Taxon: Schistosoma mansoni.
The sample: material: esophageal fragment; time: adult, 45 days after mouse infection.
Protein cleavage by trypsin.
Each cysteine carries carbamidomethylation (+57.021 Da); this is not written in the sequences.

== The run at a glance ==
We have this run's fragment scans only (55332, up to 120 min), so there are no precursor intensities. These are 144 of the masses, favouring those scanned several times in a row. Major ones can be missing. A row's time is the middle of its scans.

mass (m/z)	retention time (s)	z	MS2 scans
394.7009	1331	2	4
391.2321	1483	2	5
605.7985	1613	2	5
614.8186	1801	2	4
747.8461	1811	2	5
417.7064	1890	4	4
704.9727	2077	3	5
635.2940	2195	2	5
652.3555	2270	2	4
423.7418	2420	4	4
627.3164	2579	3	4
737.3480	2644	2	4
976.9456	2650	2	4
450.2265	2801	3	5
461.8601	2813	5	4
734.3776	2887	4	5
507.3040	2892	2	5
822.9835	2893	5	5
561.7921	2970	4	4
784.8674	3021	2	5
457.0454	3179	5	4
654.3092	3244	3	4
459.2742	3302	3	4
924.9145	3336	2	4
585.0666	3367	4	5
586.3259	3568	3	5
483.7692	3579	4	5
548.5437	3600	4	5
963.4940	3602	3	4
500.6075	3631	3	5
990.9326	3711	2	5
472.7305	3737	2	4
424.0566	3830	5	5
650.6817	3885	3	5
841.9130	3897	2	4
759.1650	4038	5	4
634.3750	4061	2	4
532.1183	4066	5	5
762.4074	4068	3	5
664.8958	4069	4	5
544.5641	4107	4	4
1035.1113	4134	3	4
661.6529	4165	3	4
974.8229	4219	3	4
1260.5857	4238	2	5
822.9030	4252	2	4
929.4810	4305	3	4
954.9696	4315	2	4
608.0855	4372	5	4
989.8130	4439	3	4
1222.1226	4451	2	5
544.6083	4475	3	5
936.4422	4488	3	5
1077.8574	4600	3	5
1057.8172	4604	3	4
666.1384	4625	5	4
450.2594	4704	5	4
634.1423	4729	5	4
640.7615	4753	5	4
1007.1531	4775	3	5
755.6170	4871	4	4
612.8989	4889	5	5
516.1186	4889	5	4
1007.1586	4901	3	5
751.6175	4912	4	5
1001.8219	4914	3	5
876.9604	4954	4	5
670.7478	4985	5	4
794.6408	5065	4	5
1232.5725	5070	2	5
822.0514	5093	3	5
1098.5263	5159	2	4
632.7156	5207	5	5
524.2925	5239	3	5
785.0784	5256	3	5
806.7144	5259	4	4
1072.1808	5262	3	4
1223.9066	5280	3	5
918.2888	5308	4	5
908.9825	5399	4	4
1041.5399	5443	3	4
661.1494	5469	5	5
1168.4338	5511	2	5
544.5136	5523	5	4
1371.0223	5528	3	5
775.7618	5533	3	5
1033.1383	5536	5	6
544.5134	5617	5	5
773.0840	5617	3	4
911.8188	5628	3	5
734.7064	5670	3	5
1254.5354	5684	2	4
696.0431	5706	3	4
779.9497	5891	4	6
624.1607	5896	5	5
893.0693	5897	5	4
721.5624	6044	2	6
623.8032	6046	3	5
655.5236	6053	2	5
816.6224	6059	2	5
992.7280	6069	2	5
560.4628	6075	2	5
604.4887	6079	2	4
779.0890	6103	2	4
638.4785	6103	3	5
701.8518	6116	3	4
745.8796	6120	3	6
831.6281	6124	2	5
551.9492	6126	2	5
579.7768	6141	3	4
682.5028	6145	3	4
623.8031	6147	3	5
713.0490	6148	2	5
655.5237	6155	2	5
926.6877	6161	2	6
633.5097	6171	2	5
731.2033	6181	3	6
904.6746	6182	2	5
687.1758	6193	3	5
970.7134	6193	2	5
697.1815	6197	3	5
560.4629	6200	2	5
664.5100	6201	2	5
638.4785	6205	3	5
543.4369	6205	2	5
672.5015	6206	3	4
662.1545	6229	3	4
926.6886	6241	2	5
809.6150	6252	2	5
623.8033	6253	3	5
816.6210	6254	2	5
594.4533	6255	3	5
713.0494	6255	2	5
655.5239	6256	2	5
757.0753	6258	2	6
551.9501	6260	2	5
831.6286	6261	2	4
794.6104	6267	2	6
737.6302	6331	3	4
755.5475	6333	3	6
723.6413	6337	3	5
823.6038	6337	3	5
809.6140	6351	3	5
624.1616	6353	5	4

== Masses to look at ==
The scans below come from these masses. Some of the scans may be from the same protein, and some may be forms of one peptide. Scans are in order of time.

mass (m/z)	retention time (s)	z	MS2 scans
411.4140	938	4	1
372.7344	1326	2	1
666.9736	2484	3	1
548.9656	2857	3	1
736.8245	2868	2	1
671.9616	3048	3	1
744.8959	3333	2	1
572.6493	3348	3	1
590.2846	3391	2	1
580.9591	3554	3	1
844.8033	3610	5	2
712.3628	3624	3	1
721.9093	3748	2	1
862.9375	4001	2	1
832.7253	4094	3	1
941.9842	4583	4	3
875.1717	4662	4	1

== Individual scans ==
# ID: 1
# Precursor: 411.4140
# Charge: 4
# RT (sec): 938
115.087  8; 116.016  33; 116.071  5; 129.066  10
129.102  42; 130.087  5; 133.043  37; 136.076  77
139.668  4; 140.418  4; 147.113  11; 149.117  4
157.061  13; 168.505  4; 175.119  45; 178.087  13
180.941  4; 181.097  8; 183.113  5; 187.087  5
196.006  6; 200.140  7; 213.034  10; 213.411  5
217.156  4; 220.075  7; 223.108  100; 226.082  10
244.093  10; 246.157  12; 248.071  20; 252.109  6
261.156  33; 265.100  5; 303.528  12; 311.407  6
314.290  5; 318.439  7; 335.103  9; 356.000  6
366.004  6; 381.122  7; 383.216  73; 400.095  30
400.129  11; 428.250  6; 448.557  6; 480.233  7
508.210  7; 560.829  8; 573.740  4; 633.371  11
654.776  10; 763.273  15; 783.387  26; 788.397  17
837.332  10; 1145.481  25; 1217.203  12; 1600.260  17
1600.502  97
Peptide candidates: {"SCSYCSDERDHAR": "99%"}
Labelled peaks:
* 175.119 = y1
* 246.157 = y2
* 383.216 = y3
* 783.387 = y6
* 1145.481 = y9
* 654.776 = y10++
* 248.071 = b2
* 335.103 = b3
* 480.233 = y4-H2O
* 220.075 = a2
* 133.043 = C(cam) immonium
* 136.076 = Y immonium

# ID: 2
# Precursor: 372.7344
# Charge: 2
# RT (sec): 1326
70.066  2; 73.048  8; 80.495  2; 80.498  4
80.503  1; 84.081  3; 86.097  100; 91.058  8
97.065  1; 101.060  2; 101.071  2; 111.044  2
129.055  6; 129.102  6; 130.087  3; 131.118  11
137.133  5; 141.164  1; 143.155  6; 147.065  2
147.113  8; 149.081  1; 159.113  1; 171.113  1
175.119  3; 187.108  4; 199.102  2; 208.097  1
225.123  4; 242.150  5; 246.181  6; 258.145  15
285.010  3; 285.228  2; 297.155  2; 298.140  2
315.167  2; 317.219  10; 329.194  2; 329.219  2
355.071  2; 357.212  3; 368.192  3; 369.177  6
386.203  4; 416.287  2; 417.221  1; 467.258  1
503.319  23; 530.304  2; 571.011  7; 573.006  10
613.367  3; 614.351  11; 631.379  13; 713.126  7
Peptide candidates: {"IQSVAVK": "99%"}
Labelled peaks:
* 147.113 = y1
* 246.181 = y2
* 317.219 = y3
* 416.287 = y4
* 503.319 = y5
* 631.379 = y6
* 242.150 = b2
* 129.102 = y1-H2O
* 130.087 = y1-NH3
* 613.367 = y6-H2O
* 614.351 = y6-NH3
* 225.123 = b2-NH3
* 159.113 = internal-SV-CO
* 171.113 = internal-VA
* 187.108 = internal-SV
* 258.145 = internal-SVA
* 297.155 = internal-QSV-H2O
* 315.167 = internal-QSV
* 357.212 = internal-SVAV
* 386.203 = internal-QSVA
* 84.081 = K-NH3 immonium
* 86.097 = L/I immonium
* 101.071 = Q immonium

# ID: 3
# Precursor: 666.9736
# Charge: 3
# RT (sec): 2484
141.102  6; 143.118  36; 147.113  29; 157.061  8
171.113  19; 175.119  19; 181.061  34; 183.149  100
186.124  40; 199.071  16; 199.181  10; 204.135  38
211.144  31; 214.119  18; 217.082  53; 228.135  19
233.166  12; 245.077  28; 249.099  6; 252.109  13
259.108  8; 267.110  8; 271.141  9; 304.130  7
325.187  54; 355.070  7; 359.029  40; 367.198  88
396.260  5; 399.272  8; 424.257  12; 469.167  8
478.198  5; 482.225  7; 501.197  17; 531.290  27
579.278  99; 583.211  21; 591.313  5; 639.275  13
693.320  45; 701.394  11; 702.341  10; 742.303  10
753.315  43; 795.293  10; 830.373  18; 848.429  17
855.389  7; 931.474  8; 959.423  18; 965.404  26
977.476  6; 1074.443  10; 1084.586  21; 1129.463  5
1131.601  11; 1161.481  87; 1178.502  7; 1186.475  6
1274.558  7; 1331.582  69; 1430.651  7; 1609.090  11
Peptide candidates: {"DEPINVGLSDEHNPDYGK": "99%"}
Labelled peaks:
* 147.113 = y1
* 204.135 = y2
* 367.198 = y3
* 482.225 = y4
* 579.278 = y5
* 693.320 = y6
* 830.373 = y7
* 959.423 = y8
* 1074.443 = y9
* 1161.481 = y10
* 1274.558 = y11
* 1331.582 = y12
* 1430.651 = y13
* 245.077 = b2
* 186.124 = y2-H2O
* 217.082 = a2
* 143.118 = internal-GL-CO
* 171.113 = internal-GL
* 183.149 = internal-PI-CO
* 211.144 = internal-PI
* 214.119 = internal-NV
* 228.135 = internal-IN
* 249.099 = internal-EH-H2O
* 252.109 = internal-HN
* 267.110 = internal-EH
* 271.141 = internal-NVG
* 325.187 = internal-PIN
* 424.257 = internal-PINV
* 469.167 = internal-SDEH

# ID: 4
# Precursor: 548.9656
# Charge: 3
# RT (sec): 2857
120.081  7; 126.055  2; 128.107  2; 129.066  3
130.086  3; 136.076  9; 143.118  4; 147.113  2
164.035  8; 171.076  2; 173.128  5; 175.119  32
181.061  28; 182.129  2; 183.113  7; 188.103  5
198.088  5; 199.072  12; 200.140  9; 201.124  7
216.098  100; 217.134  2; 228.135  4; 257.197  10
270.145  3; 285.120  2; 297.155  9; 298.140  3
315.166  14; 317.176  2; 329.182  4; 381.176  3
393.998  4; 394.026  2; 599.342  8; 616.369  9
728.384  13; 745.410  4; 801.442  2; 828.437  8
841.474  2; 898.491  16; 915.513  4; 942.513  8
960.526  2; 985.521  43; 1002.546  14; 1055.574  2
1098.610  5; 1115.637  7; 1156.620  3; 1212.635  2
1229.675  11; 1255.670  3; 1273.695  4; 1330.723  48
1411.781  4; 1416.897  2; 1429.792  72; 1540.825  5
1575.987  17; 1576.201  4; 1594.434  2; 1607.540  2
Peptide candidates: {"SQVTNLSGIEWVRR": "99%"}
Labelled peaks:
* 175.119 = y1
* 616.369 = y4
* 745.410 = y5
* 915.513 = y7
* 1002.546 = y8
* 1115.637 = y9
* 1229.675 = y10
* 1330.723 = y11
* 1429.792 = y12
* 216.098 = b2
* 315.166 = b3
* 599.342 = y4-NH3
* 728.384 = y5-NH3
* 841.474 = y6-NH3
* 898.491 = y7-NH3
* 985.521 = y8-NH3
* 1098.610 = y9-NH3
* 1411.781 = y12-H2O
* 1540.825 = y13-NH3
* 198.088 = b2-H2O
* 199.072 = b2-NH3
* 297.155 = b3-H2O
* 298.140 = b3-NH3
* 188.103 = a2
* 173.128 = internal-VT-CO
* 183.113 = internal-VT-H2O
* 200.140 = internal-QV-CO
* 201.124 = internal-VT
* 228.135 = internal-QV
* 329.182 = internal-QVT

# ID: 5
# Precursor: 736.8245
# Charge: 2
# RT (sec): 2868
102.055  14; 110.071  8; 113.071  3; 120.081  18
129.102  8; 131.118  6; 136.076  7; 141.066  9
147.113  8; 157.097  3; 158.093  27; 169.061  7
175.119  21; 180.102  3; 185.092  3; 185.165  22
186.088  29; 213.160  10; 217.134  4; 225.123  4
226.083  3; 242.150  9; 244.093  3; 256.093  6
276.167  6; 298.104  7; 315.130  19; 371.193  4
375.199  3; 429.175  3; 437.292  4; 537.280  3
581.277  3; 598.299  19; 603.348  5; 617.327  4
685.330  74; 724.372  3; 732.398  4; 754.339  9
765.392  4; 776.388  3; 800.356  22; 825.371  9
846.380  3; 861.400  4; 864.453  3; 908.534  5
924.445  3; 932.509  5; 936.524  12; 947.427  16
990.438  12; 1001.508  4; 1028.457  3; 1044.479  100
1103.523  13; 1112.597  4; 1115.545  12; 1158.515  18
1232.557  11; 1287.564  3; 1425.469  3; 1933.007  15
Peptide candidates: {"NAENPFDSPYYR": "99%"}
Labelled peaks:
* 175.119 = y1
* 598.299 = y4
* 685.330 = y5
* 800.356 = y6
* 947.427 = y7
* 1044.479 = y8
* 1158.515 = y9
* 1287.564 = y10
* 186.088 = b2
* 315.130 = b3
* 429.175 = b4
* 581.277 = y4-NH3
* 169.061 = b2-NH3
* 298.104 = b3-NH3
* 158.093 = a2
* 157.097 = internal-SP-CO
* 185.092 = internal-SP
* 226.083 = internal-EN-H2O
* 244.093 = internal-EN
* 102.055 = E immonium
* 120.081 = F immonium
* 136.076 = Y immonium

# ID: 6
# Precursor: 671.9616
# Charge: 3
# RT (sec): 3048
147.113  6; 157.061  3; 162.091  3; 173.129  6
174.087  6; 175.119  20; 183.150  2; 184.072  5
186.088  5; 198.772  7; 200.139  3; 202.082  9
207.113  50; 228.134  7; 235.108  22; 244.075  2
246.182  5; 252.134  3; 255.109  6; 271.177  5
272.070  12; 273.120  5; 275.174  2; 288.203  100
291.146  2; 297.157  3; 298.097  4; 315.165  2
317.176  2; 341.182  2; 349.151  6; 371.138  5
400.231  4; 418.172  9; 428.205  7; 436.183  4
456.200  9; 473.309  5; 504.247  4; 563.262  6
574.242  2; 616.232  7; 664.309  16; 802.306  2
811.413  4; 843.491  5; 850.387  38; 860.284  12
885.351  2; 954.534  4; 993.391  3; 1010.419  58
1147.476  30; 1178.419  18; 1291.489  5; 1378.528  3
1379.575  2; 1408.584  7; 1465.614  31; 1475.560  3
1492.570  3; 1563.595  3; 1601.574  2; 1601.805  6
Peptide candidates: {"YANSIGGGFHCWTCDIR": "99%"}
Labelled peaks:
* 175.119 = y1
* 288.203 = y2
* 563.262 = y4
* 664.309 = y5
* 850.387 = y6
* 1010.419 = y7
* 1147.476 = y8
* 574.242 = y8++
* 1408.584 = y11
* 1465.614 = y12
* 235.108 = b2
* 349.151 = b3
* 436.183 = b4
* 271.177 = y2-NH3
* 993.391 = y7-NH3
* 418.172 = b4-H2O
* 207.113 = a2
* 174.087 = internal-NS-CO
* 184.072 = internal-NS-H2O
* 186.088 = internal-AN
* 202.082 = internal-NS
* 228.134 = internal-IGG
* 255.109 = internal-ANS-H2O
* 273.120 = internal-ANS
* 297.157 = internal-NSI-H2O
* 298.097 = internal-HC
* 315.165 = internal-NSI

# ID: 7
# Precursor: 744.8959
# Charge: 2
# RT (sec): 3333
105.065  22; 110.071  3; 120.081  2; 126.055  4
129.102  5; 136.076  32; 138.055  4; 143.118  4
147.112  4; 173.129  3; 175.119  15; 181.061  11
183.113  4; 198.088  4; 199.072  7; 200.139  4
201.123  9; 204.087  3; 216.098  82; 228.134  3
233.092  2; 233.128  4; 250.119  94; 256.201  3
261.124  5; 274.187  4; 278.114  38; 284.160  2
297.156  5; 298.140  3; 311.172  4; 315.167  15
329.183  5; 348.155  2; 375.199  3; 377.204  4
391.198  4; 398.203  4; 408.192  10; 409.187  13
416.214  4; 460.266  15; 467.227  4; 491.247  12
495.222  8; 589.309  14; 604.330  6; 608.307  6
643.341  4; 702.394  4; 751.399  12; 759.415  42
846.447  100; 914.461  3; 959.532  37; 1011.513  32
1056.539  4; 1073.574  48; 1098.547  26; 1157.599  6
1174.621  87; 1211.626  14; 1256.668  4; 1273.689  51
Relative to scan 4, the neutral mass is about 156.10 Da lighter. Recurring here: scan 4's b2, b3 and y1. Moved by the same mass: scan 4's y4 to 460.266 (y3 here), y5 to 589.309 (y4 here), y7 to 759.415 (y6 here), y8 to 846.447 (y7 here), y9 to 959.532 (y8 here).
Peptide candidates: {"SQVTNLSGIEWVR": "99%"}
Labelled peaks:
* 175.119 = y1
* 274.187 = y2
* 460.266 = y3
* 589.309 = y4
* 702.394 = y5
* 759.415 = y6
* 846.447 = y7
* 959.532 = y8
* 1073.574 = y9
* 1174.621 = y10
* 1273.689 = y11
* 216.098 = b2
* 315.167 = b3
* 416.214 = b4
* 643.341 = b6
* 1056.539 = y9-NH3
* 1157.599 = y10-NH3
* 1256.668 = y11-NH3
* 198.088 = b2-H2O
* 199.072 = b2-NH3
* 297.156 = b3-H2O
* 298.140 = b3-NH3
* 398.203 = b4-H2O
* 1011.513 = b10-H2O
* 173.129 = internal-VT-CO
* 183.113 = internal-VT-H2O
* 200.139 = internal-QV-CO
* 201.123 = internal-VT
* 228.134 = internal-QV
* 311.172 = internal-QVT-H2O
* 329.183 = internal-QVT

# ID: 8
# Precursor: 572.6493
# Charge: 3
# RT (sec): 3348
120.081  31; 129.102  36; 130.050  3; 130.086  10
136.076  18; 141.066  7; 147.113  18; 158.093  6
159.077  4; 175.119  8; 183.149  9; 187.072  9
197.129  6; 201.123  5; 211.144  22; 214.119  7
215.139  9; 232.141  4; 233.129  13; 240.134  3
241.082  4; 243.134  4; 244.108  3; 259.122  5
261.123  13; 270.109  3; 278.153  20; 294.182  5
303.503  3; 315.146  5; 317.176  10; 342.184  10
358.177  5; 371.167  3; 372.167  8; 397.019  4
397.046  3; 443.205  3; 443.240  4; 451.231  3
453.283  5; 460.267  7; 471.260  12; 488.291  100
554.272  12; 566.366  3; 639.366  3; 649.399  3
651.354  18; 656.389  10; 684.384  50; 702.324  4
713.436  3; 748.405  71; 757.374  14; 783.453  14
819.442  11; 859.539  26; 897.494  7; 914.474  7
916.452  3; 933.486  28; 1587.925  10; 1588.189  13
Peptide candidates: {"KAGWQIVNAPYPLMK": "99%"}
Labelled peaks:
* 147.113 = y1
* 278.153 = y2
* 488.291 = y4
* 651.354 = y5
* 748.405 = y6
* 819.442 = y7
* 933.486 = y8
* 443.240 = b4
* 684.384 = b6
* 783.453 = b7
* 897.494 = b8
* 129.102 = y1-H2O
* 130.086 = y1-NH3
* 471.260 = y4-NH3
* 916.452 = y8-NH3
* 240.134 = b3-NH3
* 120.081 = b3-H2O++
* 554.272 = b5-NH3
* 656.389 = a6
* 183.149 = internal-PL-CO
* 211.144 = internal-PL
* 214.119 = internal-VN
* 233.129 = internal-PY-CO
* 244.108 = internal-GW
* 261.123 = internal-PY
* 315.146 = internal-WQ
* 342.184 = internal-PLM
* 358.177 = internal-PYP
* 372.167 = internal-GWQ
* 443.205 = internal-AGWQ
* 136.076 = Y immonium

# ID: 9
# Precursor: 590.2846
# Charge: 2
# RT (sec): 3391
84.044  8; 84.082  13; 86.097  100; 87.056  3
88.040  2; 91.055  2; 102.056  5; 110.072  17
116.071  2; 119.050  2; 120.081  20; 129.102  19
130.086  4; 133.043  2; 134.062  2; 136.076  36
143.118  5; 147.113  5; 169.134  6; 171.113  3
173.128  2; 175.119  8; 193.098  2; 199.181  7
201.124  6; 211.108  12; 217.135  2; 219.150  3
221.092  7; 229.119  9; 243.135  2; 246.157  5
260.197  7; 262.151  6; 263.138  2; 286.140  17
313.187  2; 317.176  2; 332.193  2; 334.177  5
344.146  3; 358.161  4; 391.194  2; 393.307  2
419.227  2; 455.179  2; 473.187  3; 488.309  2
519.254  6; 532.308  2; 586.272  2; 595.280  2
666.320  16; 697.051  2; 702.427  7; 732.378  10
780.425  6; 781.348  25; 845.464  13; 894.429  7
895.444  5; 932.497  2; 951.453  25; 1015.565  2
Peptide candidates: {"(ac)-SVGLDFQESR": "99%"}
Labelled peaks:
* 175.119 = y1
* 262.151 = y2
* 391.194 = y3
* 519.254 = y4
* 666.320 = y5
* 781.348 = y6
* 894.429 = y7
* 951.453 = y8
* 229.119 = b2
* 286.140 = b3
* 211.108 = b2-H2O
* 102.056 = a1
* 201.124 = a2
* 143.118 = internal-GL-CO
* 171.113 = internal-GL
* 84.044 = E-H2O immonium
* 86.097 = L/I immonium
* 88.040 = D immonium
* 120.081 = F immonium
Another precursor seems to contribute: YGIIEDIDIK, 2+, precursor 589.82. Ions: y1 147.113, b2 221.092, y2 260.197, b3 334.177, y4 488.309, y6 732.378, y7 845.464, y9 1015.565

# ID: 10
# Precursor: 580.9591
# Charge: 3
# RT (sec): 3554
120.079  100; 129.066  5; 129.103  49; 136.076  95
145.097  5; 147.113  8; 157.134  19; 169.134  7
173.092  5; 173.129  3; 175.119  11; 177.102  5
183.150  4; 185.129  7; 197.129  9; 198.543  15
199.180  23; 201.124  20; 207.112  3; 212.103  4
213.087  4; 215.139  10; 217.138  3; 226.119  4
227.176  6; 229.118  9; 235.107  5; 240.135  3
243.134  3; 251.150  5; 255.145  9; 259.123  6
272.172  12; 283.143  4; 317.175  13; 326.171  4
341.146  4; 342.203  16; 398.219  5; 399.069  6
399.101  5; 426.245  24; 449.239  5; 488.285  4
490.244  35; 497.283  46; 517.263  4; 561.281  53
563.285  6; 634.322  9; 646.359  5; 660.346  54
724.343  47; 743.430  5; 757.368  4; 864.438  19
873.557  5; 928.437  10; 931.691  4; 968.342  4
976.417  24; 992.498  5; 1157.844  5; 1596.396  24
Peptide candidates: {"LLDIETQGFYAAM(ox)PR": "99%"}
Labelled peaks:
* 175.119 = y1
* 272.172 = y2
* 490.244 = y4
* 561.281 = y5
* 724.343 = y6
* 928.437 = y8
* 227.176 = b2
* 342.203 = b3
* 255.145 = y2-NH3
* 426.245 = y4-CH4SO
* 497.283 = y5-CH4SO
* 660.346 = y6-CH4SO
* 864.438 = y8-CH4SO
* 992.498 = y9-CH4SO
* 199.180 = a2
* 201.124 = internal-LD-CO
* 207.112 = internal-YA-CO
* 215.139 = internal-IE-CO
* 229.118 = internal-LD
* 235.107 = internal-YA
* 243.134 = internal-IE
* 120.079 = F immonium
* 136.076 = Y immonium

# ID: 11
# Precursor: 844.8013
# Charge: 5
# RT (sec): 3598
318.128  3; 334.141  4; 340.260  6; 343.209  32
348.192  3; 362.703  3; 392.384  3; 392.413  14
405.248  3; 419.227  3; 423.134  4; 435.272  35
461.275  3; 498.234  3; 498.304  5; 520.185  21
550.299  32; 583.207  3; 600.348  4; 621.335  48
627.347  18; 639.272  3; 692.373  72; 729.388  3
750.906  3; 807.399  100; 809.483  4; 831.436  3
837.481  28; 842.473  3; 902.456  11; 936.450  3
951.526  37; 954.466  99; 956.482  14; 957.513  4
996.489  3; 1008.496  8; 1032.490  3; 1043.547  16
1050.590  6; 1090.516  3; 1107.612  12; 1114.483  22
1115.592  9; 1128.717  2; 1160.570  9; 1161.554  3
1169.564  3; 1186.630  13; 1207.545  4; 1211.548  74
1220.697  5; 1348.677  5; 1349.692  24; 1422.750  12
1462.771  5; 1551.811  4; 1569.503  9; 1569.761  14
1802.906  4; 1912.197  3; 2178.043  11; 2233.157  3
Peptide candidates: {"LIRDEPINVGLSDEHNPDYGKVTTESEPCFDAADFIR": "99%"}
Labelled peaks:
* 435.272 = y3
* 550.299 = y4
* 621.335 = y5
* 692.373 = y6
* 807.399 = y7
* 954.466 = y8
* 1211.548 = y10
* 498.304 = b4
* 627.347 = b5
* 362.703 = b6++
* 837.481 = b7
* 951.526 = b8
* 1050.590 = b9
* 1107.612 = b10
* 1220.697 = b11
* 1422.750 = b13
* 1551.811 = b14
* 1802.906 = b16
* 2178.043 = b19
* 936.450 = y8-H2O
* 809.483 = a7
* 318.128 = internal-TES
* 334.141 = internal-FDA
* 423.134 = internal-CFD
* 498.234 = internal-RDEP
* 520.185 = internal-PCFD

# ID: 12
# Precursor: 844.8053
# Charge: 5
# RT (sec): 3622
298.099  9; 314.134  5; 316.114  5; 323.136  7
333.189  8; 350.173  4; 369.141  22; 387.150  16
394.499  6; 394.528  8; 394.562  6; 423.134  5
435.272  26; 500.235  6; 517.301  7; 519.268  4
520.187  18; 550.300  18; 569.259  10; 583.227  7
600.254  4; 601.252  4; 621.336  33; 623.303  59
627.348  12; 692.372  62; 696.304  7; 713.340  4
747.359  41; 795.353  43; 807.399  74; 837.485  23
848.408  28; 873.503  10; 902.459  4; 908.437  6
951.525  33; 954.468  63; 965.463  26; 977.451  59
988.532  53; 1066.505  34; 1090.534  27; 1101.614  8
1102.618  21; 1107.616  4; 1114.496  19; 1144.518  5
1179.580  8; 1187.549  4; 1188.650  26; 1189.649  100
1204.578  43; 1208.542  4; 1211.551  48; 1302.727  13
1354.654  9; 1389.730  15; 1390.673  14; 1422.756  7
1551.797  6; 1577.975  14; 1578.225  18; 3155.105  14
Same precursor as scan 11 and at about the same time. Shared peaks include that scan's b14, y3, y4, y5, y6, y7, y8 and y10.
Peptide candidates: {"LIRDEPINVGLSDEHNPDYGKVTTESEPCFDAADFIR": "90%"}
Labelled peaks:
* 435.272 = y3
* 550.300 = y4
* 621.336 = y5
* 692.372 = y6
* 807.399 = y7
* 954.468 = y8
* 1114.496 = y9
* 1211.551 = y10
* 627.348 = b5
* 837.485 = b7
* 951.525 = b8
* 1107.616 = b10
* 1422.756 = b13
* 1551.797 = b14
* 314.134 = internal-SEP
* 423.134 = internal-CFD
* 520.187 = internal-PCFD

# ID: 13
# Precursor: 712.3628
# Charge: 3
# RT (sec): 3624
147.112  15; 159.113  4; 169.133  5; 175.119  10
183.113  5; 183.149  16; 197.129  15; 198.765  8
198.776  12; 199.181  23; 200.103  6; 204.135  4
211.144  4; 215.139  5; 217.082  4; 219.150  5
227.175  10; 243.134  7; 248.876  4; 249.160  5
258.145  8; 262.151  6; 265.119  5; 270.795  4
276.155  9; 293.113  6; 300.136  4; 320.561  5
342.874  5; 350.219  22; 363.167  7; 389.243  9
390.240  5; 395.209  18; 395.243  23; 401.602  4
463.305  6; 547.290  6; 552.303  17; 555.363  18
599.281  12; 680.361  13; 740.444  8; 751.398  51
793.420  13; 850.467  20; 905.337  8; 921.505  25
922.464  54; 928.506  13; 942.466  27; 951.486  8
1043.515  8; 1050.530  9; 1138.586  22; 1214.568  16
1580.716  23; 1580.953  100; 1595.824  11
Peptide candidates: {"VIHITNDEYEAVAQYIEK": "99%"}
Labelled peaks:
* 147.112 = y1
* 276.155 = y2
* 389.243 = y3
* 552.303 = y4
* 680.361 = y5
* 751.398 = y6
* 850.467 = y7
* 921.505 = y8
* 350.219 = b3
* 463.305 = b4
* 793.420 = b7
* 922.464 = b8
* 1214.568 = b10
* 258.145 = y2-H2O
* 363.167 = internal-AQY

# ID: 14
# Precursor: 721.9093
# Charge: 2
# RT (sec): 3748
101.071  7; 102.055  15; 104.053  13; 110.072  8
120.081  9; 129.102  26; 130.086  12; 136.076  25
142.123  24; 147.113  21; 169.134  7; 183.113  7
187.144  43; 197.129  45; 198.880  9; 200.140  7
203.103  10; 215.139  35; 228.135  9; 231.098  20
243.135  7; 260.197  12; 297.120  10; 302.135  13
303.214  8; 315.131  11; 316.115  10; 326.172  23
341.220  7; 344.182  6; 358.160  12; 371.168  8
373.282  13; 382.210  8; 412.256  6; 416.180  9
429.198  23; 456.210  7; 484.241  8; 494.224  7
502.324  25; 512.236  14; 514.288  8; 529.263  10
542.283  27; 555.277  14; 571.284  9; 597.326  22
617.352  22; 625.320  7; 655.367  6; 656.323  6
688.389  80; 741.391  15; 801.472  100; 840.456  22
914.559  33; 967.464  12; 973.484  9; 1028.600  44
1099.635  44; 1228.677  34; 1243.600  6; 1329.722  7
Peptide candidates: {"ITEANLLADELIK": "99%"}
Labelled peaks:
* 147.113 = y1
* 260.197 = y2
* 373.282 = y3
* 502.324 = y4
* 617.352 = y5
* 688.389 = y6
* 801.472 = y7
* 914.559 = y8
* 1028.600 = y9
* 1099.635 = y10
* 1228.677 = y11
* 1329.722 = y12
* 215.139 = b2
* 344.182 = b3
* 529.263 = b5
* 129.102 = y1-H2O
* 130.086 = y1-NH3
* 197.129 = b2-H2O
* 326.172 = b3-H2O
* 512.236 = b5-NH3
* 625.320 = b6-NH3
* 187.144 = a2
* 200.140 = internal-NL-CO
* 203.103 = internal-TE-CO
* 228.135 = internal-NL
* 231.098 = internal-TE
* 243.135 = internal-EL
* 297.120 = internal-EAN-H2O
* 302.135 = internal-TEA
* 315.131 = internal-EAN
* 316.115 = internal-ADE
* 341.220 = internal-NLL
* 358.160 = internal-DEL
* 412.256 = internal-ANLL
* 416.180 = internal-TEAN
* 429.198 = internal-LADE
* 102.055 = E immonium

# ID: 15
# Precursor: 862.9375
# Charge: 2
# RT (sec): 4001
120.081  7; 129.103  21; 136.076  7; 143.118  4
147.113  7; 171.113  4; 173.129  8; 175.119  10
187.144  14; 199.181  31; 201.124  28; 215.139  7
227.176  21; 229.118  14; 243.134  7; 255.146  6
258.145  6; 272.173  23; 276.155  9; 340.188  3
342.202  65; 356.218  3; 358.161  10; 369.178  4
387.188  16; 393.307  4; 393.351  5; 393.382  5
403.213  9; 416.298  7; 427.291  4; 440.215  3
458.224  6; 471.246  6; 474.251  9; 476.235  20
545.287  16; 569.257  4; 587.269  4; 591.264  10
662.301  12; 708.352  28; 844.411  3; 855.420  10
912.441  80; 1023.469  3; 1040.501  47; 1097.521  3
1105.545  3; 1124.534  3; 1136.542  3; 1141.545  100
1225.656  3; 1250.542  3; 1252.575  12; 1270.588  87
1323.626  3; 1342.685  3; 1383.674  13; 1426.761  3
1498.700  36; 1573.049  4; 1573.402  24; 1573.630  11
Relative to scan 10, the neutral mass is about 16.00 Da lighter. Shared peaks include scan 10's b2, b3, y1 and y2. Moved by the same mass: that scan's y4 to 474.251, y5 to 545.287, y6 to 708.352, y8 to 912.441.
Peptide candidates: {"LLDIETQGFYAAMPR": "99%"}
Labelled peaks:
* 175.119 = y1
* 272.173 = y2
* 403.213 = y3
* 474.251 = y4
* 545.287 = y5
* 708.352 = y6
* 855.420 = y7
* 912.441 = y8
* 1040.501 = y9
* 1141.545 = y10
* 1270.588 = y11
* 1383.674 = y12
* 1498.700 = y13
* 227.176 = b2
* 342.202 = b3
* 255.146 = y2-NH3
* 1023.469 = y9-NH3
* 1252.575 = y11-H2O
* 199.181 = a2
* 201.124 = internal-LD-CO
* 215.139 = internal-IE-CO
* 229.118 = internal-LD
* 243.134 = internal-IE
* 358.161 = internal-DIE
* 471.246 = internal-LDIE
* 120.081 = F immonium
* 136.076 = Y immonium

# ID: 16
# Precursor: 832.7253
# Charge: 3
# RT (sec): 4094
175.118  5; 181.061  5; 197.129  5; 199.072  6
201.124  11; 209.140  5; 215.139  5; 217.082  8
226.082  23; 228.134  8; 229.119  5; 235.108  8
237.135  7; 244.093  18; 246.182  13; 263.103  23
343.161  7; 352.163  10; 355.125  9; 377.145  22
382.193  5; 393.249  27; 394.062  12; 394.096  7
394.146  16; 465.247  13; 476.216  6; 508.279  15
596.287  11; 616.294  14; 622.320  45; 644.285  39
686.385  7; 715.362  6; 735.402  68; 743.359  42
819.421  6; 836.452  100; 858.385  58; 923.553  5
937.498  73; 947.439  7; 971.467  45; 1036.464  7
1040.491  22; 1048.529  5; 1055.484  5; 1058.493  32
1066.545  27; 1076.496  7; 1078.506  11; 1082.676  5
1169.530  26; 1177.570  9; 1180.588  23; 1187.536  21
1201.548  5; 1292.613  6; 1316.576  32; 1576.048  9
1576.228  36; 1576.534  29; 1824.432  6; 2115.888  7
Peptide candidates: {"FDMIHVDLSEENETTLNDFVK": "99%"}
Labelled peaks:
* 246.182 = y2
* 393.249 = y3
* 197.129 = y3++
* 508.279 = y4
* 622.320 = y5
* 735.402 = y6
* 836.452 = y7
* 937.498 = y8
* 1066.545 = y9
* 1180.588 = y10
* 263.103 = b2
* 394.146 = b3
* 644.285 = b5
* 743.359 = b6
* 858.385 = b7
* 971.467 = b8
* 1058.493 = b9
* 1187.536 = b10
* 1316.576 = b11
* 819.421 = y7-NH3
* 1048.529 = y9-H2O
* 1292.613 = y11-NH3
* 1040.491 = b9-H2O
* 1169.530 = b10-H2O
* 235.108 = a2
* 616.294 = a5
* 715.362 = a6
* 199.072 = internal-SE-H2O
* 201.124 = internal-LS
* 209.140 = internal-HV-CO
* 215.139 = internal-TL
* 217.082 = internal-SE
* 226.082 = internal-EN-H2O
* 228.134 = internal-LN
* 229.119 = internal-DL
* 237.135 = internal-HV
* 244.093 = internal-EN
* 343.161 = internal-LND
* 352.163 = internal-HVD
* 377.145 = internal-NDF
* 382.193 = internal-MIH
* 465.247 = internal-IHVD
* 476.216 = internal-NDFV

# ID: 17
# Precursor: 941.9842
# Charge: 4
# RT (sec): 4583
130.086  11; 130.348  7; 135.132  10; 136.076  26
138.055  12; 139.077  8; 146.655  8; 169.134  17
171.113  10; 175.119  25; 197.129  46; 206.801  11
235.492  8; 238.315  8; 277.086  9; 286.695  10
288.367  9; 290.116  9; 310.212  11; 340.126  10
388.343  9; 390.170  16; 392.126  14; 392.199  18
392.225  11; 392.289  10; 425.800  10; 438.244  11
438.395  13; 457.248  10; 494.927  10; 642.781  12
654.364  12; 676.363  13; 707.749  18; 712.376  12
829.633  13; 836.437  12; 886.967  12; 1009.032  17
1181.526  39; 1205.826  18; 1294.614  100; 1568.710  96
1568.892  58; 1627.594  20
Peptide candidates: {"VVIQCVHDDDIPVLM(ox)EIINSYGGSLIRPQSPQR": "60%", "another sequence or form": "40%"}
Labelled peaks:
* 175.119 = y1
* 712.376 = y6
* 886.967 = y16++
* 836.437 = b7
* 1181.526 = b10
* 1294.614 = b11
* 310.212 = internal-IPV
* 390.170 = internal-LM(ox)E
* 457.248 = internal-PVLM(ox)
* 136.076 = Y immonium

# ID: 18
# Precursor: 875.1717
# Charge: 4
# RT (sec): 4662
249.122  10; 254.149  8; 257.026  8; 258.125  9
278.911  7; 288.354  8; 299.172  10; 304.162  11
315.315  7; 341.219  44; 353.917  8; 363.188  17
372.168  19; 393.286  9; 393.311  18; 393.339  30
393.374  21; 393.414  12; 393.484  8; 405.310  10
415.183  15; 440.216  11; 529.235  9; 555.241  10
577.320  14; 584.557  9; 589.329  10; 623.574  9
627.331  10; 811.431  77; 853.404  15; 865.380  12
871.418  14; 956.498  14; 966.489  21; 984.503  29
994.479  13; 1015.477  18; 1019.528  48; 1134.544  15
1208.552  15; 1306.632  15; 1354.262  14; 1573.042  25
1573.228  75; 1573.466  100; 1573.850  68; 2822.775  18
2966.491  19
Peptide candidates: {"LGTADDINALWANISTIDCFATDHAPHTISEK": "90%"}
Labelled peaks:
* 363.188 = y3
* 577.320 = y5
* 811.431 = y7
* 1019.528 = y9
* 1134.544 = y10
* 1306.632 = y12
* 1015.477 = y18++
* 871.418 = b9
* 984.503 = b10
* 254.149 = b3-H2O
* 440.216 = b5-H2O
* 555.241 = b6-H2O
* 853.404 = b9-H2O
* 966.489 = b10-H2O
* 299.172 = internal-INA
* 372.168 = internal-WAN
* 415.183 = internal-ADDI

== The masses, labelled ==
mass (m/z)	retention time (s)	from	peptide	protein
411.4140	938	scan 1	SCSYCSDERDHAR	Hexosyltransferase (A0A3Q0KPS3)
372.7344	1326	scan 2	IQSVAVK	ACT domain-containing protein (G4VMG8)
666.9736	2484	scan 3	DEPINVGLSDEHNPDYGK	Glycine amidinotransferase (A0A3Q0KNU0)
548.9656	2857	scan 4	SQVTNLSGIEWVRR	Glycine amidinotransferase (A0A3Q0KNU0)
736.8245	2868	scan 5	NAENPFDSPYYR	Hexosyltransferase (A0A3Q0KPS3)
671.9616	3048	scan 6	YANSIGGGFHCWTCDIR	Glycine amidinotransferase (A0A3Q0KNU0)
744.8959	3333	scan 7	SQVTNLSGIEWVR	Glycine amidinotransferase (A0A3Q0KNU0)
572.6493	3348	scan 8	KAGWQIVNAPYPLMK	Glycine amidinotransferase (A0A3Q0KNU0)
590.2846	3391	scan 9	(ac)-SVGLDFQESR	Peptide alpha-n-acetyltransferase-related (A0A3Q0KDJ3)
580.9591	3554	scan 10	LLDIETQGFYAAM(ox)PR	Glycine amidinotransferase (A0A3Q0KNU0)
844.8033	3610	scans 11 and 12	LIRDEPINVGLSDEHNPDYGKVTTESEPCFDAADFIR	Glycine amidinotransferase (A0A3Q0KNU0)
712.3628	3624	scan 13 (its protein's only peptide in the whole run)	VIHITNDEYEAVAQYIEK	DDRGK domain-containing protein 1 (G4VLV7) (rests on one peptide)
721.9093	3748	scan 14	ITEANLLADELIK	Peptide alpha-n-acetyltransferase-related (A0A3Q0KDJ3)
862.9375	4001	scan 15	LLDIETQGFYAAMPR	Glycine amidinotransferase (A0A3Q0KNU0)
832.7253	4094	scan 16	FDMIHVDLSEENETTLNDFVK	ACT domain-containing protein (G4VMG8)
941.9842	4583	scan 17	VVIQCVHDDDIPVLM(ox)EIINSYGGSLIRPQSPQR (uncertain)	ACT domain-containing protein (G4VMG8), if the peptide is right
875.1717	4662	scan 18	LGTADDINALWANISTIDCFATDHAPHTISEK	Carbamoyl phosphate synthase arginine-specific large chain (A0A3Q0KU51)

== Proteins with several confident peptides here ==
- Scans 1 and 5: 2 peptides of Hexosyltransferase (A0A3Q0KPS3). These scans cover residues 108-119 and 202-214 of its 475 residues.
- Scans 2 and 16: 2 peptides of ACT domain-containing protein (G4VMG8). These scans cover residues 37-57 and 63-69 of its 71 residues. Scan 17 may belong here too.
- Scans 3, 4, 6, 7, 8, 10, 11, 12 and 15: 7 peptides of Glycine amidinotransferase (A0A3Q0KNU0). These scans cover residues 140-154, 207-243, 253-266, 316-330 and 381-397 of its 416 residues.
- Scans 9 and 14: 2 peptides of Peptide alpha-n-acetyltransferase-related (A0A3Q0KDJ3). These scans cover residues 2-11 and 58-70 of its 1060 residues.